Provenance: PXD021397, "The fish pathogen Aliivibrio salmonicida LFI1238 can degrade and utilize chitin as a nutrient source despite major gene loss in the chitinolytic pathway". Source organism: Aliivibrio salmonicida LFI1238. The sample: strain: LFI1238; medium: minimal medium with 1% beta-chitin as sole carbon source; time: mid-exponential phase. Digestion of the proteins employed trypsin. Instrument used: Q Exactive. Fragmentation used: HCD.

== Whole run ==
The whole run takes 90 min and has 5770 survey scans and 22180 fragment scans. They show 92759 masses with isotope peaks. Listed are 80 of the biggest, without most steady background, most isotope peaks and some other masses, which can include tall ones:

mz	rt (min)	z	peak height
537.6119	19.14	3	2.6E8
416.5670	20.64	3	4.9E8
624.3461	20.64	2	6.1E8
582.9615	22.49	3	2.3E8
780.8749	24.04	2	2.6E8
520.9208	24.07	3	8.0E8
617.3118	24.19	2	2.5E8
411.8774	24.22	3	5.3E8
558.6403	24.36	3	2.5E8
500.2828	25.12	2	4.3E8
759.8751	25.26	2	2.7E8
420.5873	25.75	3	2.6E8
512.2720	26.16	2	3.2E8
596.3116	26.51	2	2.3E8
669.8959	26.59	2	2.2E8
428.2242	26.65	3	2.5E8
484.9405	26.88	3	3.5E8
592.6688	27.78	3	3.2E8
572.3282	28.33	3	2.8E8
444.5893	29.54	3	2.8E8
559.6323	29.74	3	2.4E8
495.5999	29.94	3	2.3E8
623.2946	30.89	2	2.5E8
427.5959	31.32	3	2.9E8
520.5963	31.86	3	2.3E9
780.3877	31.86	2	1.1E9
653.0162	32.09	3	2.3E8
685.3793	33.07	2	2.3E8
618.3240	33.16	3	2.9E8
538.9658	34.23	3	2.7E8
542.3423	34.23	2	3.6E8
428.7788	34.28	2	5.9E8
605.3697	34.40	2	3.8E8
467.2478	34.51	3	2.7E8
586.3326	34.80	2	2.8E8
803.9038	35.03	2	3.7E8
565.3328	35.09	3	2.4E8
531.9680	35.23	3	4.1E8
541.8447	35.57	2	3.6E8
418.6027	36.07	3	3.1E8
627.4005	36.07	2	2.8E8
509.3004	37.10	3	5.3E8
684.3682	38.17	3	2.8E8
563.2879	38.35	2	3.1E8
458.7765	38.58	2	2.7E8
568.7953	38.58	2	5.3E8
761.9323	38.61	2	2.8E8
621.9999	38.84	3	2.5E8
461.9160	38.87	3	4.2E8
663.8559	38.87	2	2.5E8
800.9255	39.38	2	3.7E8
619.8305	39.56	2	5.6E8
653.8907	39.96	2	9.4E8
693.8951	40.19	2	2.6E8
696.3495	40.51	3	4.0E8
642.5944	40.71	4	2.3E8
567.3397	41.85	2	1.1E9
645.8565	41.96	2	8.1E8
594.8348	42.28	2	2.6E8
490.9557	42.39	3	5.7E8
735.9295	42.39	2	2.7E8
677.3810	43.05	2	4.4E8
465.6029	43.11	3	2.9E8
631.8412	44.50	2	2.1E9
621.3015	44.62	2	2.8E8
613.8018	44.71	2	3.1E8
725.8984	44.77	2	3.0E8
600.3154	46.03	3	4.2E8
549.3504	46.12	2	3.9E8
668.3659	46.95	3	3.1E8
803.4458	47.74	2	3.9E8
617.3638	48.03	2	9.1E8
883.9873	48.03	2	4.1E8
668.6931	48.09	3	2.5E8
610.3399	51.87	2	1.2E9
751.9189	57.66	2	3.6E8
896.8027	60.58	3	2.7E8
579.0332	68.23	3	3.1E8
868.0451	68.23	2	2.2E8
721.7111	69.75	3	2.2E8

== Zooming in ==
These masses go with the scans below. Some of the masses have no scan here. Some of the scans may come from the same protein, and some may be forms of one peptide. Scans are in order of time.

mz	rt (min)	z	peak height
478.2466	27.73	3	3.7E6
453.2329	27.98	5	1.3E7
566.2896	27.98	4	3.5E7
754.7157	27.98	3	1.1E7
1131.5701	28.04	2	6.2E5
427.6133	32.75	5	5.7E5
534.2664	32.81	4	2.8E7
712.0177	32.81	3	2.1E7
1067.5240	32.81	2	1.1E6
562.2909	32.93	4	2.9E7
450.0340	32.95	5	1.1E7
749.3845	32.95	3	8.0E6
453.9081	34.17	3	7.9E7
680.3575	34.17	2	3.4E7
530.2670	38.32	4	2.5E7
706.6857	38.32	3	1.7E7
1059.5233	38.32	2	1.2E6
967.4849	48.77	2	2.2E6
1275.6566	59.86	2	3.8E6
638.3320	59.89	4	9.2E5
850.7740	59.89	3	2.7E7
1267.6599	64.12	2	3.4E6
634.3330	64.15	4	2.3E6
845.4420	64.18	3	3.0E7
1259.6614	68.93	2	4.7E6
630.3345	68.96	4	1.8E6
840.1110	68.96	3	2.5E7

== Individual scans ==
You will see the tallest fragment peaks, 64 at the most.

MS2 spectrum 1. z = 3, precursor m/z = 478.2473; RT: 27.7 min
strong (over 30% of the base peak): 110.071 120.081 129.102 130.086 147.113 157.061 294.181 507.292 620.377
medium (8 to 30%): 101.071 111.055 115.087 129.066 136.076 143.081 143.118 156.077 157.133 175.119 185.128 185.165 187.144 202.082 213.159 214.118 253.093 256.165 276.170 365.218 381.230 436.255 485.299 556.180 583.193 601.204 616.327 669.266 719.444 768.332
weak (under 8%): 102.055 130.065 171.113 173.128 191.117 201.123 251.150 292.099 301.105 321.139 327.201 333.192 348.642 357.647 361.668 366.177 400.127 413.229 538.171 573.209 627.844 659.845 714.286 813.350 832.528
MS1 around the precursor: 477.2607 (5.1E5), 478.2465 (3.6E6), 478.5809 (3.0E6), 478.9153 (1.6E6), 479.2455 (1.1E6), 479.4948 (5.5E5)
What each peak is: y1 147.11; y2 294.18; y3 365.22; y4 436.26; y5 507.29; y6 620.38; y7 719.44; y8 832.53; y9^2 485.30; y11^2 616.33; y12^2 659.85; b2 202.08; b5 601.20; b5^2 301.11; b6 714.29; b6^2 357.65; b7 813.35; y1-H2O 129.10; y1-NH3 130.09; y2-H2O 276.17; y12-CH4SO^2 627.84; b5-H2O 583.19; b5-H2O^2 292.10; b6-H2O^2 348.64; a5 573.21; int AA-CO 115.09; int AA 143.08; int IA-CO 157.13; int IA 185.13; int LV-CO 185.17; int LV 213.16; int AAA 214.12; int HL 251.15; int DH 253.09; int IAA 256.17; int IAAA 327.20; int DHL 366.18; int M(ox)DH 400.13; imm H 110.07; imm F 120.08
Peptide: (cam)-GSM(ox)DHLVIAAAFK, 0.85
From: Exported protein (VSAL_I2192, B6EIK7)

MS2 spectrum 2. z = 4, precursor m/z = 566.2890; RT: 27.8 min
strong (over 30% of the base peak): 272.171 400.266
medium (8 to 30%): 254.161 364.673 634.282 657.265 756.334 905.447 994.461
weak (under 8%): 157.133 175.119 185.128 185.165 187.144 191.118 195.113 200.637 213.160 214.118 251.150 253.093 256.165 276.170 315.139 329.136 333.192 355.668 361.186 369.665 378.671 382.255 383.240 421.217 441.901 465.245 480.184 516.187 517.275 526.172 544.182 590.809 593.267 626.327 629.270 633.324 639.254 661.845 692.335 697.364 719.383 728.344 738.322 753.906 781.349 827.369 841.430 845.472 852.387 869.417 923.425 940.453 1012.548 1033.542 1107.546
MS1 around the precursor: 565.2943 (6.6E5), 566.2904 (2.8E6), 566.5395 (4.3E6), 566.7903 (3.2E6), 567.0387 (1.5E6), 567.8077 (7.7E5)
What each peak is: y3 400.27; y3^2 200.64; y6 719.38; y8 905.45; y9 1033.54; y9^2 517.28; y10^2 590.81; y11^2 626.33; y12^2 661.85; y13^2 697.36; y13^3 465.25; y14^2 753.91; b5 544.18; b6 657.27; b6^2 329.14; b7 756.33; b7^2 378.67; b8 869.42; b9 940.45; y3-H2O 382.26; y3-NH3 383.24; b5-CH4SO 480.18; b5-H2O 526.17; b6-CH4SO 593.27; b6-H2O 639.25; b7-CH4SO 692.34; b7-H2O 738.32; b7-H2O^2 369.67; b18-NH3^2 923.43; a5 516.19; a6 629.27; a7 728.34; int IA-CO 157.13; int IA 185.13; int LV-CO 185.17; int LV 213.16; int AAA 214.12; int HL 251.15; int DH 253.09; int PR 254.16; int IAA 256.17; int FK 276.17; int FKG 333.19; int AAAF 361.19
Peptide: GSM(ox)DHLVIAAAFKGEGFDPRK, 0.99
From: Exported protein (VSAL_I2192, B6EIK7)

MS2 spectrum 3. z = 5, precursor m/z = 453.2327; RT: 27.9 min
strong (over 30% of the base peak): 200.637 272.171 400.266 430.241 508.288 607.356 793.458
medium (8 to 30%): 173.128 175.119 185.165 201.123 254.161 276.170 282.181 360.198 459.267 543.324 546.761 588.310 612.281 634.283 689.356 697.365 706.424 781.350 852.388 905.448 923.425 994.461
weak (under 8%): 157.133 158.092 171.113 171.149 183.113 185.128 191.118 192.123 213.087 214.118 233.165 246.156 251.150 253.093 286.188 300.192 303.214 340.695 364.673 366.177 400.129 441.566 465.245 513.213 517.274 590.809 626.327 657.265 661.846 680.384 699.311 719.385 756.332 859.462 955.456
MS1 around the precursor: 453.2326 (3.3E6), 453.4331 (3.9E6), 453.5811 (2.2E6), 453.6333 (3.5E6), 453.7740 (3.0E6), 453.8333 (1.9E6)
The same neutral mass as scan 2, in a different charge state and at about the same time. Shared peaks include scan 2's y6, y8, y9^2, y10^2, y11^2, y12^2, y13^2 and y13^3.
What each peak is: y2 303.21; y3 400.27; y3^2 200.64; y6 719.39; y6^2 360.20; y8 905.45; y9^2 517.27; y10^2 590.81; y11^2 626.33; y12^2 661.85; y12^3 441.57; y13^2 697.37; y13^3 465.25; b6 657.27; b7 756.33; y2-NH3 286.19; y3-NH3^2 192.12; b18-NH3^2 923.43; int AAA 214.12; int DHL 366.18; int M(ox)DH 400.13; int M(ox)DHL 513.21
Peptide: GSM(ox)DHLVIAAAFKGEGFDPRK, 0.99
From: Exported protein (VSAL_I2192, B6EIK7)

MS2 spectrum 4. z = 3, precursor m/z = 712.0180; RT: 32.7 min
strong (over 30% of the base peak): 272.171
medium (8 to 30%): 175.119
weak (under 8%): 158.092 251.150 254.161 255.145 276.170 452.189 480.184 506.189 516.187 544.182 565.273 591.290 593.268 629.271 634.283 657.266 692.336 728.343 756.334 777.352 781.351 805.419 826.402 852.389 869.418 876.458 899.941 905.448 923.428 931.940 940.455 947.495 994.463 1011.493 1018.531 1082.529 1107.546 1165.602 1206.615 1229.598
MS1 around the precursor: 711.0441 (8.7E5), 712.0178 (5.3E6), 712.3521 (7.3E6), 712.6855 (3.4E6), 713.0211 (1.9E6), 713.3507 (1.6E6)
Relative to scan 2, this peptide measures about 128.09 Da lighter. Shared peaks include that scan's b5, b6, b7, b8 and b9. Moved by the same mass: scan 2's y3 to 272.17 (y2 here), y6 to 591.29 (y5 here), y8 to 777.35 (y7 here), y9 to 905.45 (y8 here).
What each peak is: y1 175.12; y2 272.17; y5 591.29; y7 777.35; y8 905.45; b5 544.18; b6 657.27; b7 756.33; b8 869.42; b9 940.46; b10 1011.49; b11 1082.53; b12 1229.60; b18^2 931.94; y1-NH3 158.09; y2-H2O 254.16; y2-NH3 255.15; b5-CH4SO 480.18; b6-CH4SO 593.27; b7-CH4SO 692.34; b8-CH4SO 805.42; b9-CH4SO 876.46; b10-CH4SO 947.50; b11-CH4SO 1018.53; b12-CH4SO 1165.60; b18-NH3^2 923.43; a5 516.19; a6 629.27; a7 728.34; int HL 251.15; int FK 276.17
Peptide: GSM(ox)DHLVIAAAFKGEGFDPR, 0.99
From: Exported protein (VSAL_I2192, B6EIK7)

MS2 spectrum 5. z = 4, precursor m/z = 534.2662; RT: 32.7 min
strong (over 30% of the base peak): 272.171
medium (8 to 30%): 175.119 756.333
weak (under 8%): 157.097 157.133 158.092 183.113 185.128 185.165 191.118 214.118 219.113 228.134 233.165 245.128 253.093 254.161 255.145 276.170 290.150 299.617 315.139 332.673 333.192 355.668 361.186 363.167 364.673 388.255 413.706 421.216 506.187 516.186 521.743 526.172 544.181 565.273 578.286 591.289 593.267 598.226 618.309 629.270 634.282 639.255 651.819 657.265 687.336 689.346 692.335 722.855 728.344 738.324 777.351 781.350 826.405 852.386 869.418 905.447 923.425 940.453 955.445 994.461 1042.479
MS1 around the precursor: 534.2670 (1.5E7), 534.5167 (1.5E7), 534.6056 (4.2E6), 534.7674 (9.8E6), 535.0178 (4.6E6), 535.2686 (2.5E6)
The same neutral mass as scan 4, at another charge and at about the same time. The peaks in common include scan 4's b7, b8, b9, y1, y2, y5, y7 and y8.
What each peak is: y1 175.12; y2 272.17; y5 591.29; y7 777.35; y8 905.45; b5 544.18; b6 657.27; b7 756.33; b8 869.42; b9 940.45; y1-NH3 158.09; y2-H2O 254.16; y2-NH3 255.15; b5-H2O 526.17; b6-CH4SO 593.27; b6-H2O 639.26; b7-CH4SO 692.34; b7-H2O 738.32; b18-NH3^2 923.43; a5 516.19; a6 629.27; int IA-CO 157.13; int IA 185.13; int AF-CO 191.12; int AAA 214.12; int AF 219.11; int DH 253.09; int FK 276.17; int AAF 290.15; int FKG 333.19; int AAAF 361.19
Peptide: GSM(ox)DHLVIAAAFKGEGFDPR, 0.99
From: Exported protein (VSAL_I2192, B6EIK7)

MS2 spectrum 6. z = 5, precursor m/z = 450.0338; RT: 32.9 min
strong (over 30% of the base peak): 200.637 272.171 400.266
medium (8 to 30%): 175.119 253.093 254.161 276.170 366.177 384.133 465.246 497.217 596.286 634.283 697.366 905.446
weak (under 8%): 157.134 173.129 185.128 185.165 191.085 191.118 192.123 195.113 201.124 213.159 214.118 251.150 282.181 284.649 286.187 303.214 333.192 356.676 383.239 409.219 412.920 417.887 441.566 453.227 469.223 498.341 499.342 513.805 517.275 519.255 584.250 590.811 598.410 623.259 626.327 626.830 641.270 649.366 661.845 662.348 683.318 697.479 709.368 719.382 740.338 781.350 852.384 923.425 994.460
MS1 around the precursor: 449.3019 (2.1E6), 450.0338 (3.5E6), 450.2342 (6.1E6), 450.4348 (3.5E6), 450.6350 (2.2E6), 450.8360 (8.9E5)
Compared with scan 2, this peptide measures about 15.99 Da lighter. Recurring here: scan 2's y6, y8, y9^2, y10^2, y11^2, y12^2, y13^2 and y13^3. Shifted by that mass: scan 2's b6 to 641.27, b7 to 740.34.
What each peak is: y2 303.21; y3 400.27; y3^2 200.64; y6 719.38; y8 905.45; y8^2 453.23; y9^2 517.28; y10^2 590.81; y11^2 626.33; y11^3 417.89; y12^2 661.85; y12^3 441.57; y13^2 697.37; y13^3 465.25; b6 641.27; b7 740.34; y2-NH3 286.19; y3-NH3 383.24; y3-NH3^2 192.12; b6-H2O 623.26; b13-H2O^2 662.35; int IA-CO 157.13; int IA 185.13; int LV-CO 185.17; int LV 213.16; int AAA 214.12; int HL 251.15; int DH 253.09; int PR 254.16; int FK 276.17; int FKG 333.19; int DHL 366.18; int MDH 384.13; int MDHL 497.22; y11^2 M+1 626.83
Peptide: GSMDHLVIAAAFKGEGFDPRK, 0.99
From: Exported protein (VSAL_I2192, B6EIK7)

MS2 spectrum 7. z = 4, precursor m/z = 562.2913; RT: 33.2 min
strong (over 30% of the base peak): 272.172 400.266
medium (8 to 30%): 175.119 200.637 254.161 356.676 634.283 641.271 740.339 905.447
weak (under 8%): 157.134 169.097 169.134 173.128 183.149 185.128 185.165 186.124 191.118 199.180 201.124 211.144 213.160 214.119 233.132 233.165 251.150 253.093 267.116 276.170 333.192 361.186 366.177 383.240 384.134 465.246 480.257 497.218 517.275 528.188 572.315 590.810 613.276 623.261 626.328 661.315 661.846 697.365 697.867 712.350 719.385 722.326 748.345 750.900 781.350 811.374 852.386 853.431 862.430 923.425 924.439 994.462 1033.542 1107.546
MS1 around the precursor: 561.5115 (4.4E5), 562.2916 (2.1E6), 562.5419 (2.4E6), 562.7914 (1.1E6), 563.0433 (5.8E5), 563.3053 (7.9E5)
The same neutral mass as scan 6, at another charge and at about the same time. Recurring here: scan 6's y6, y8, y9^2, y10^2, y11^2, y12^2, y13^2 and y13^3.
What each peak is: y3 400.27; y3^2 200.64; y6 719.39; y8 905.45; y9 1033.54; y9^2 517.28; y10^2 590.81; y11^2 626.33; y12^2 661.85; y13^2 697.37; y13^3 465.25; b5 528.19; b6 641.27; b7 740.34; b8 853.43; y3-NH3 383.24; b6-H2O 623.26; b7-H2O 722.33; a6 613.28; int IA-CO 157.13; int IA 185.13; int LV-CO 185.17; int KG 186.12; int LV 213.16; int AAA 214.12; int HL 251.15; int DH 253.09; int PR 254.16; int FK 276.17; int FKG 333.19; int AAAF 361.19; int DHL 366.18; int MDH 384.13; int MDHL 497.22; y13^2 M+1 697.87
Peptide: GSMDHLVIAAAFKGEGFDPRK, 0.99
From: Exported protein (VSAL_I2192, B6EIK7)

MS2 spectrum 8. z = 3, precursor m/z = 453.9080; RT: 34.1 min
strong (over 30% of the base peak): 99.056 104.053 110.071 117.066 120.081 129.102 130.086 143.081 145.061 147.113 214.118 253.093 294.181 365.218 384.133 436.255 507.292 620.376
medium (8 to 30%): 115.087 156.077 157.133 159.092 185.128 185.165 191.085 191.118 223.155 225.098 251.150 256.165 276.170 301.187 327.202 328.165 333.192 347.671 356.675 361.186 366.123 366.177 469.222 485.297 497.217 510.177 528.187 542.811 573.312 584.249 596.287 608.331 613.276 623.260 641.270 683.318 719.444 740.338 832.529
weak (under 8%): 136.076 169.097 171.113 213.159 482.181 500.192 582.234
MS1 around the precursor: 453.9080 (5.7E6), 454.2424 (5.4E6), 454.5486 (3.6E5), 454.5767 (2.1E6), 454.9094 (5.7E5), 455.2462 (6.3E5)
Compared with scan 1, the neutral mass is about 73.02 Da lighter. Shared peaks include scan 1's y2, y3, y4, y5, y6, y7, y8 and y9^2. Moved by the same mass: that scan's b5 to 528.19, b6 to 641.27, b7 to 740.34.
What each peak is: y1 147.11; y2 294.18; y3 365.22; y4 436.26; y5 507.29; y6 620.38; y7 719.44; y8 832.53; y9^2 485.30; y10^2 542.81; y11^2 608.33; b2 145.06; b5 528.19; b6 641.27; b7 740.34; y1-H2O 129.10; y1-NH3 130.09; y2-H2O 276.17; b5-H2O 510.18; b6-H2O 623.26; a2 117.07; a5 500.19; a6 613.28; int AA-CO 115.09; int AA 143.08; int IA-CO 157.13; int IA 185.13; int LV-CO 185.17; int LV 213.16; int AAA 214.12; int HL-CO 223.16; int DH-CO 225.10; int HL 251.15; int DH 253.09; int IAA 256.17; int IAAA 327.20; int AAAF 361.19; int DHL 366.18; int MDH 384.13; int MDHL 497.22; imm M 104.05; imm H 110.07; imm F 120.08
Peptide: GSMDHLVIAAAFK, 0.99
From: Exported protein (VSAL_I2192, B6EIK7)

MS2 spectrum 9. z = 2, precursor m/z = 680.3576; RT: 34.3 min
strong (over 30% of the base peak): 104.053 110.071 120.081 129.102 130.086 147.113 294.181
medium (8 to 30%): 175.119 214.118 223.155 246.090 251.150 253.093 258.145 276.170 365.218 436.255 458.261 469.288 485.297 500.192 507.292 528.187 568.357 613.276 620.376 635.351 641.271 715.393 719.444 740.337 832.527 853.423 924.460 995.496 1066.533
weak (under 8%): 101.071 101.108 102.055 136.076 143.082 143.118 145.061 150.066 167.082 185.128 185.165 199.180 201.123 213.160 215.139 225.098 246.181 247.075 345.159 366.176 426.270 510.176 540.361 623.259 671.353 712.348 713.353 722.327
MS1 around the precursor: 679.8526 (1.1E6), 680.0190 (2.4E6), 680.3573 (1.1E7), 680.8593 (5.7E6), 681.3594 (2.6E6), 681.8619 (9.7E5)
Same neutral mass as scan 8, in a different charge state and at about the same time. Recurring here: scan 8's y2, y3, y4, y5, y6, y7, y8 and y9^2.
What each peak is: y1 147.11; y2 294.18; y3 365.22; y4 436.26; y5 507.29; y6 620.38; y7 719.44; y8 832.53; y9^2 485.30; b2 145.06; b5 528.19; b6 641.27; b7 740.34; b8 853.42; b9 924.46; b10 995.50; b11 1066.53; y1-H2O 129.10; y1-NH3 130.09; y2-H2O 276.17; b5-H2O 510.18; b6-H2O 623.26; b7-H2O 722.33; a5 500.19; a6 613.28; a7 712.35; prec-H2O^2 671.35; int AA 143.08; int IA 185.13; int LV-CO 185.17; int LV 213.16; int AAA 214.12; int HL-CO 223.16; int DH-CO 225.10; int MD 247.08; int HL 251.15; int DH 253.09; int DHL 366.18; imm K 101.11; imm M 104.05; imm H 110.07; imm F 120.08
Peptide: GSMDHLVIAAAFK, 0.99
From: Exported protein (VSAL_I2192, B6EIK7)
Probably mixed in: RGIAAVM(ox)PSVEEFPYTVR (3+), giving y1 175.12; b5 469.29; b6 568.36; y5 635.35; b7 715.39

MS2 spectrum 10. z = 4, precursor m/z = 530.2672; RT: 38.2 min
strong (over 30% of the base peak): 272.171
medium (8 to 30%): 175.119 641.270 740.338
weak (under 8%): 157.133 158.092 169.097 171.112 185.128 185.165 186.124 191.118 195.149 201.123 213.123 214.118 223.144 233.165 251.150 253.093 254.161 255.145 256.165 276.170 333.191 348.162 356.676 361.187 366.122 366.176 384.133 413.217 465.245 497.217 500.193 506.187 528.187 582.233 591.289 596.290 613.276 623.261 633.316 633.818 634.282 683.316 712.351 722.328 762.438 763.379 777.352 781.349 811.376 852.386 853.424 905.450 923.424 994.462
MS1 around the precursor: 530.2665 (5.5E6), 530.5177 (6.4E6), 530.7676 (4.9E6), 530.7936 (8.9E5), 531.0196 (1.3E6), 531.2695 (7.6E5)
Against scan 4, the neutral mass is about 15.99 Da lighter. Shared peaks include scan 4's y1, y2, y5, y7 and y8. Shifted by that mass: scan 4's b5 to 528.19, b6 to 641.27, b7 to 740.34, b8 to 853.42.
What each peak is: y1 175.12; y2 272.17; y5 591.29; y7 777.35; y8 905.45; y12^2 633.32; b5 528.19; b6 641.27; b7 740.34; b8 853.42; y1-NH3 158.09; y2-H2O 254.16; y2-NH3 255.15; b6-H2O 623.26; b7-H2O 722.33; a5 500.19; a6 613.28; int IA-CO 157.13; int IA 185.13; int KG 186.12; int AAA 214.12; int HL 251.15; int DH 253.09; int IAA 256.17; int FK 276.17; int FKG 333.19; int AAAF 361.19; int DHL 366.18; int MDH 384.13; int DHLV 465.25; int MDHL 497.22; y12^2 M+1 633.82
Peptide: GSMDHLVIAAAFKGEGFDPR, 0.90
From: Exported protein (VSAL_I2192, B6EIK7)

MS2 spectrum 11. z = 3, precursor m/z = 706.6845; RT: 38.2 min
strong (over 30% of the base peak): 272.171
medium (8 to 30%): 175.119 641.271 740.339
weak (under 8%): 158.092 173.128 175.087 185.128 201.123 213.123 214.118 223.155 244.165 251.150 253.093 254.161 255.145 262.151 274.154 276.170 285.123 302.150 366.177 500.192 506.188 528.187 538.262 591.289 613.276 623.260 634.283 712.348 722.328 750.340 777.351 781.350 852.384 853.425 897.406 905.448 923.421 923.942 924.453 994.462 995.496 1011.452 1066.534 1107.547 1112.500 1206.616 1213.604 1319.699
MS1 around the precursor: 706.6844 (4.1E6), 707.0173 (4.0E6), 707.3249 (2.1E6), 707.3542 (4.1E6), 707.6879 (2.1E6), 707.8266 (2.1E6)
The same neutral mass as scan 10, at another charge and at about the same time. The peaks in common include scan 10's b6, b7, b8, y1, y2, y5, y7 and y8.
What each peak is: y1 175.12; y2 272.17; y5 591.29; y7 777.35; y8 905.45; b5 528.19; b6 641.27; b7 740.34; b8 853.43; b9 924.45; b10 995.50; b11 1066.53; b12 1213.60; b18^2 923.94; y1-NH3 158.09; y2-H2O 254.16; y2-NH3 255.15; b6-H2O 623.26; b7-H2O 722.33; a5 500.19; a6 613.28; a7 712.35; int IA 185.13; int AAA 214.12; int HL-CO 223.16; int HL 251.15; int DH 253.09; int FK 276.17; int DHL 366.18
Peptide: GSMDHLVIAAAFKGEGFDPR, 0.99
From: Exported protein (VSAL_I2192, B6EIK7)

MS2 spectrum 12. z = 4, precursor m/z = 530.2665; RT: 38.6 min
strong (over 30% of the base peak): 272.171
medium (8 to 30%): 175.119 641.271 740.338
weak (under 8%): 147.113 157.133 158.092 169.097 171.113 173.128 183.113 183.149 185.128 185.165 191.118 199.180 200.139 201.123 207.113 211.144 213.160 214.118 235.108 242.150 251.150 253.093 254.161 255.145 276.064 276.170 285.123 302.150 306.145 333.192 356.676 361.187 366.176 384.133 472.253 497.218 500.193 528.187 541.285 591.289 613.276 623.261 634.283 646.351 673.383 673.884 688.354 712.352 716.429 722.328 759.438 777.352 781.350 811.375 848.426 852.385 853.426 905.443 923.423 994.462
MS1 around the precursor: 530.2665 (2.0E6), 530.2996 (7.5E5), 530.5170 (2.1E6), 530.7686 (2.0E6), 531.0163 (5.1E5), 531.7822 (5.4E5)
The same precursor as scan 10 and at about the same time. The peaks in common include scan 10's b6, b7, b8, y1, y2, y5, y7 and y8.
What each peak is: y1 175.12; y2 272.17; y5 591.29; y7 777.35; y8 905.44; b5 528.19; b6 641.27; b7 740.34; b8 853.43; y1-NH3 158.09; y2-H2O 254.16; y2-NH3 255.15; b6-H2O 623.26; b7-H2O 722.33; a5 500.19; a6 613.28; int IA-CO 157.13; int IA 185.13; int LV-CO 185.17; int LV 213.16; int AAA 214.12; int HL 251.15; int DH 253.09; int FK 276.17; int FKG 333.19; int AAAF 361.19; int DHL 366.18; int MDH 384.13; int MDHL 497.22
Peptide: GSMDHLVIAAAFKGEGFDPR, 0.90
From: Exported protein (VSAL_I2192, B6EIK7)

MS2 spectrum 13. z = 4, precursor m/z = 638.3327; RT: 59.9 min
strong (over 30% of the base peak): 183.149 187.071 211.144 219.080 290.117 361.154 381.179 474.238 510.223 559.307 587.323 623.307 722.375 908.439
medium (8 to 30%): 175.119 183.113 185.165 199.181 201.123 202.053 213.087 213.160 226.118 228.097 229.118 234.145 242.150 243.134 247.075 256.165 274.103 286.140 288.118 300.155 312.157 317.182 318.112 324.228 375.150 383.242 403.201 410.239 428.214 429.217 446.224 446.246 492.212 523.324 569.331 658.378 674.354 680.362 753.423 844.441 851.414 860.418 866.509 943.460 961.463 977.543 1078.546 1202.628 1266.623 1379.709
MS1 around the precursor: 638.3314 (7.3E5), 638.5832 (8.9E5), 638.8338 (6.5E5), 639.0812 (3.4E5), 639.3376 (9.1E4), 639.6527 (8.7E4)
What each peak is: y2 234.15; y3 381.18; y4 510.22; y5 623.31; y5^2 312.16; y6 722.38; y7 851.41; y8 908.44; y10 1078.55; y12 1266.62; y13 1379.71; b2 219.08; b3 290.12; b4 361.15; b5 474.24; b6 587.32; b7 674.35; b9 860.42; b10 961.46; y3-CH4SO 317.18; y4-CH4SO 446.22; y4-H2O 492.21; y5-CH4SO 559.31; y6-CH4SO 658.38; y8-CH4SO 844.44; y12-CH4SO 1202.63; b3-CH4SO 226.12; b5-CH4SO 410.24; b6-CH4SO 523.32; b10-H2O 943.46; a5 446.25; int LS-H2O 183.11; int PL-CO 183.15; int VL-CO 185.17; int GE 187.07; int LS 201.12; int PL 211.14; int VL 213.16; int EV 229.12; int LE 243.13; int AAL 256.17; int SGE 274.10; int GEV 286.14; int GET 288.12; int LGE 300.16; int PLL 324.23; int SGET 375.15; int M(ox)AAL 403.20; int PLLSTG 569.33
Peptide: AM(ox)AALLSGETPLLSTGLGEVLEM(ox)SK, 0.99
From: Exported protein (VSAL_I2192, B6EIK7)

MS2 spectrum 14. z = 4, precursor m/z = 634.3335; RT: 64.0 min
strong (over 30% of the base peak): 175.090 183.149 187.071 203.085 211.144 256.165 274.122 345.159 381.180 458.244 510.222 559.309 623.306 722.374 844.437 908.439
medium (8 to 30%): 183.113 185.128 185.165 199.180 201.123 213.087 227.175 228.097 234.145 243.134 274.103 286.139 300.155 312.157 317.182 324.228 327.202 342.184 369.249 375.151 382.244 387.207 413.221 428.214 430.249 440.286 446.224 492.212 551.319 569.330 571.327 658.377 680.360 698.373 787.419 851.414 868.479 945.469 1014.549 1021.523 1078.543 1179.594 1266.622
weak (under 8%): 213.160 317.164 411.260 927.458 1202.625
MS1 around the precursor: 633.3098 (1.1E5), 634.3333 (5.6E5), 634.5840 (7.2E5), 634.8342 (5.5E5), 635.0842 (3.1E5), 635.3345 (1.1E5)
Against scan 13, this peptide measures about 16.00 Da lighter. Recurring here: that scan's y4, y5, y5^2, y6, y7, y8, y10 and y12. Moved by the same mass: scan 13's b2 to 203.09, b3 to 274.12, b4 to 345.16, b5 to 458.24, b6 to 571.33.
What each peak is: y2 234.15; y3 381.18; y4 510.22; y5 623.31; y5^2 312.16; y6 722.37; y7 851.41; y8 908.44; y9 1021.52; y10 1078.54; y11 1179.59; y12 1266.62; b2 203.09; b3 274.12; b4 345.16; b5 458.24; b6 571.33; b10 945.47; y3-CH4SO 317.18; y4-CH4SO 446.22; y4-H2O 492.21; y5-CH4SO 559.31; y6-CH4SO 658.38; y7-CH4SO 787.42; y8-CH4SO 844.44; y10-CH4SO 1014.55; y12-CH4SO 1202.63; b10-H2O 927.46; a2 175.09; a4 317.16; a5 430.25; int LS-H2O 183.11; int PL-CO 183.15; int AL 185.13; int VL-CO 185.17; int GE 187.07; int LL-CO 199.18; int LS 201.12; int PL 211.14; int VL 213.16; int LL 227.18; int LE 243.13; int AAL 256.17; int SGE 274.10; int GEV 286.14; int LGE 300.16; int PLL 324.23; int AALL 369.25; int SGET 375.15; int MAAL 387.21; int PLLS 411.26; int PLLSTG 569.33
Peptide: AMAALLSGETPLLSTGLGEVLEM(ox)SK, 0.99
From: Exported protein (VSAL_I2192, B6EIK7)

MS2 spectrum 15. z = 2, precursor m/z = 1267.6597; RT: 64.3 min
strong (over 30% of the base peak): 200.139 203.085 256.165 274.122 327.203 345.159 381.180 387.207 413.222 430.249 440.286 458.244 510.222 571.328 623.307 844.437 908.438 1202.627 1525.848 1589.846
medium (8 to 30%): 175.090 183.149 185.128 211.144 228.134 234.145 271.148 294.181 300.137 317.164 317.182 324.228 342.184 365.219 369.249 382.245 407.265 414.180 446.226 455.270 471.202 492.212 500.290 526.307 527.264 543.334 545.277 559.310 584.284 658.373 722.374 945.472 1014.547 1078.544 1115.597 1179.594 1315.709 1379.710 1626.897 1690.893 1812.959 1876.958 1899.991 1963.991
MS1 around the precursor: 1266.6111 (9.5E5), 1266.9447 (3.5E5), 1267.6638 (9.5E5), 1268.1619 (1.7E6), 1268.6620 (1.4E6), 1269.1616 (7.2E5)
The same neutral mass as scan 14, at another charge and at about the same time. The peaks in common include that scan's y2, y3, y4, y5, y6, y8, y10 and y11.
What each peak is: y2 234.15; y3 381.18; y4 510.22; y5 623.31; y6 722.37; y8 908.44; y10 1078.54; y11 1179.59; y13 1379.71; y15 1589.85; y16 1690.89; y18 1876.96; y19 1963.99; b2 203.09; b3 274.12; b4 345.16; b5 458.24; b6 571.33; b10 945.47; y3-CH4SO 317.18; y4-CH4SO 446.23; y4-H2O 492.21; y5-CH4SO 559.31; y6-CH4SO 658.37; y8-CH4SO 844.44; y10-CH4SO 1014.55; y11-CH4SO 1115.60; y12-CH4SO 1202.63; y13-CH4SO 1315.71; y15-CH4SO 1525.85; y16-CH4SO 1626.90; y18-CH4SO 1812.96; y19-CH4SO 1899.99; a2 175.09; a4 317.16; a5 430.25; a6 543.33; int PL-CO 183.15; int AL 185.13; int PL 211.14; int GLG 228.13; int AAL 256.17; int PLL 324.23; int AALL 369.25; int MAAL 387.21
Peptide: AMAALLSGETPLLSTGLGEVLEM(ox)SK, 0.99
From: Exported protein (VSAL_I2192, B6EIK7)

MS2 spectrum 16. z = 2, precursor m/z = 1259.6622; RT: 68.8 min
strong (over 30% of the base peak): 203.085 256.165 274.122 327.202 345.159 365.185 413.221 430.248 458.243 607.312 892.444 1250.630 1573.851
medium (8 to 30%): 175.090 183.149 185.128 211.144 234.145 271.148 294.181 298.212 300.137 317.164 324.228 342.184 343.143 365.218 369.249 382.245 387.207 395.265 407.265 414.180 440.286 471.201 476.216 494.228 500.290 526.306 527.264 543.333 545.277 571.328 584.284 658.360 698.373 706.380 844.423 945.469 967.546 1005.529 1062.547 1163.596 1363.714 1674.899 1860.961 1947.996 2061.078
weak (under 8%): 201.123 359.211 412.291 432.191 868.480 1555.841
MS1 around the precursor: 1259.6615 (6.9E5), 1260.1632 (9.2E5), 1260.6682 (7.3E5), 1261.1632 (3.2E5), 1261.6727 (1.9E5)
Against scan 15, this peptide measures about 15.99 Da lighter. The peaks in common include that scan's b2, b3, b4, b5, b6, b10 and y2. Shifted by that mass: that scan's y3 to 365.19, y4 to 494.23, y5 to 607.31, y6 to 706.38, y8 to 892.44.
What each peak is: y2 234.15; y3 365.19; y4 494.23; y5 607.31; y6 706.38; y8 892.44; y9 1005.53; y10 1062.55; y11 1163.60; y12 1250.63; y13 1363.71; y15 1573.85; y16 1674.90; y18 1860.96; y19 1948.00; y20 2061.08; b2 203.09; b3 274.12; b4 345.16; b5 458.24; b6 571.33; b7 658.36; b9 844.42; b10 945.47; y4-H2O 476.22; y15-H2O 1555.84; a2 175.09; a4 317.16; a5 430.25; a6 543.33; int PL-CO 183.15; int AL 185.13; int LS 201.12; int PL 211.14; int AAL 256.17; int ALL 298.21; int PLL 324.23; int AALL 369.25; int MAAL 387.21
Peptide: AMAALLSGETPLLSTGLGEVLEMSK, 0.99
From: Exported protein (VSAL_I2192, B6EIK7)

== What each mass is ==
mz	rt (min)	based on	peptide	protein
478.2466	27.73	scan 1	(cam)-GSM(ox)DHLVIAAAFK	Exported protein (B6EIK7)
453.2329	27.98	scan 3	GSM(ox)DHLVIAAAFKGEGFDPRK	Exported protein (B6EIK7)
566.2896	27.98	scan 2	GSM(ox)DHLVIAAAFKGEGFDPRK	Exported protein (B6EIK7)
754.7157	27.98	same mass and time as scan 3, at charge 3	GSM(ox)DHLVIAAAFKGEGFDPRK	Exported protein (B6EIK7)
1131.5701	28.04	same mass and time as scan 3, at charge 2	GSM(ox)DHLVIAAAFKGEGFDPRK	Exported protein (B6EIK7)
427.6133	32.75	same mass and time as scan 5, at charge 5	GSM(ox)DHLVIAAAFKGEGFDPR	Exported protein (B6EIK7)
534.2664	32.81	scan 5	GSM(ox)DHLVIAAAFKGEGFDPR	Exported protein (B6EIK7)
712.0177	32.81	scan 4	GSM(ox)DHLVIAAAFKGEGFDPR	Exported protein (B6EIK7)
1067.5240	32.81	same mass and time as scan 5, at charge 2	GSM(ox)DHLVIAAAFKGEGFDPR	Exported protein (B6EIK7)
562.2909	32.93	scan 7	GSMDHLVIAAAFKGEGFDPRK	Exported protein (B6EIK7)
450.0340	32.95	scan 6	GSMDHLVIAAAFKGEGFDPRK	Exported protein (B6EIK7)
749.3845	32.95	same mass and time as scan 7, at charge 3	GSMDHLVIAAAFKGEGFDPRK	Exported protein (B6EIK7)
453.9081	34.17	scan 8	GSMDHLVIAAAFK	Exported protein (B6EIK7)
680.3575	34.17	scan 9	GSMDHLVIAAAFK	Exported protein (B6EIK7)
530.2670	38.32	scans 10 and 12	GSMDHLVIAAAFKGEGFDPR	Exported protein (B6EIK7)
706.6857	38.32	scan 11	GSMDHLVIAAAFKGEGFDPR	Exported protein (B6EIK7)
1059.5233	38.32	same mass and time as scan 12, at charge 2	GSMDHLVIAAAFKGEGFDPR	Exported protein (B6EIK7)
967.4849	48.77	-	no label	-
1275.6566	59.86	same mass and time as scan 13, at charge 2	AM(ox)AALLSGETPLLSTGLGEVLEM(ox)SK	Exported protein (B6EIK7)
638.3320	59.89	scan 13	AM(ox)AALLSGETPLLSTGLGEVLEM(ox)SK	Exported protein (B6EIK7)
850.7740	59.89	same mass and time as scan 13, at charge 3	AM(ox)AALLSGETPLLSTGLGEVLEM(ox)SK	Exported protein (B6EIK7)
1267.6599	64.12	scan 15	AMAALLSGETPLLSTGLGEVLEM(ox)SK	Exported protein (B6EIK7)
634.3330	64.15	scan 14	AMAALLSGETPLLSTGLGEVLEM(ox)SK	Exported protein (B6EIK7)
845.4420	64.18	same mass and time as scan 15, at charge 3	AMAALLSGETPLLSTGLGEVLEM(ox)SK	Exported protein (B6EIK7)
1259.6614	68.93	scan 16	AMAALLSGETPLLSTGLGEVLEMSK	Exported protein (B6EIK7)
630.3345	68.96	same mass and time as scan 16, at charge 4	AMAALLSGETPLLSTGLGEVLEMSK	Exported protein (B6EIK7)
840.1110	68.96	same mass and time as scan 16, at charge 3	AMAALLSGETPLLSTGLGEVLEMSK	Exported protein (B6EIK7)

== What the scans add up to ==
- Scans 1, 2, 3, 4, 5, 6, 7, 8, 9, 10, 11, 12, 13, 14, 15 and 16: 4 peptides of Exported protein (VSAL_I2192, B6EIK7). These scans cover residues 165-185 and 197-221 of its 328 residues.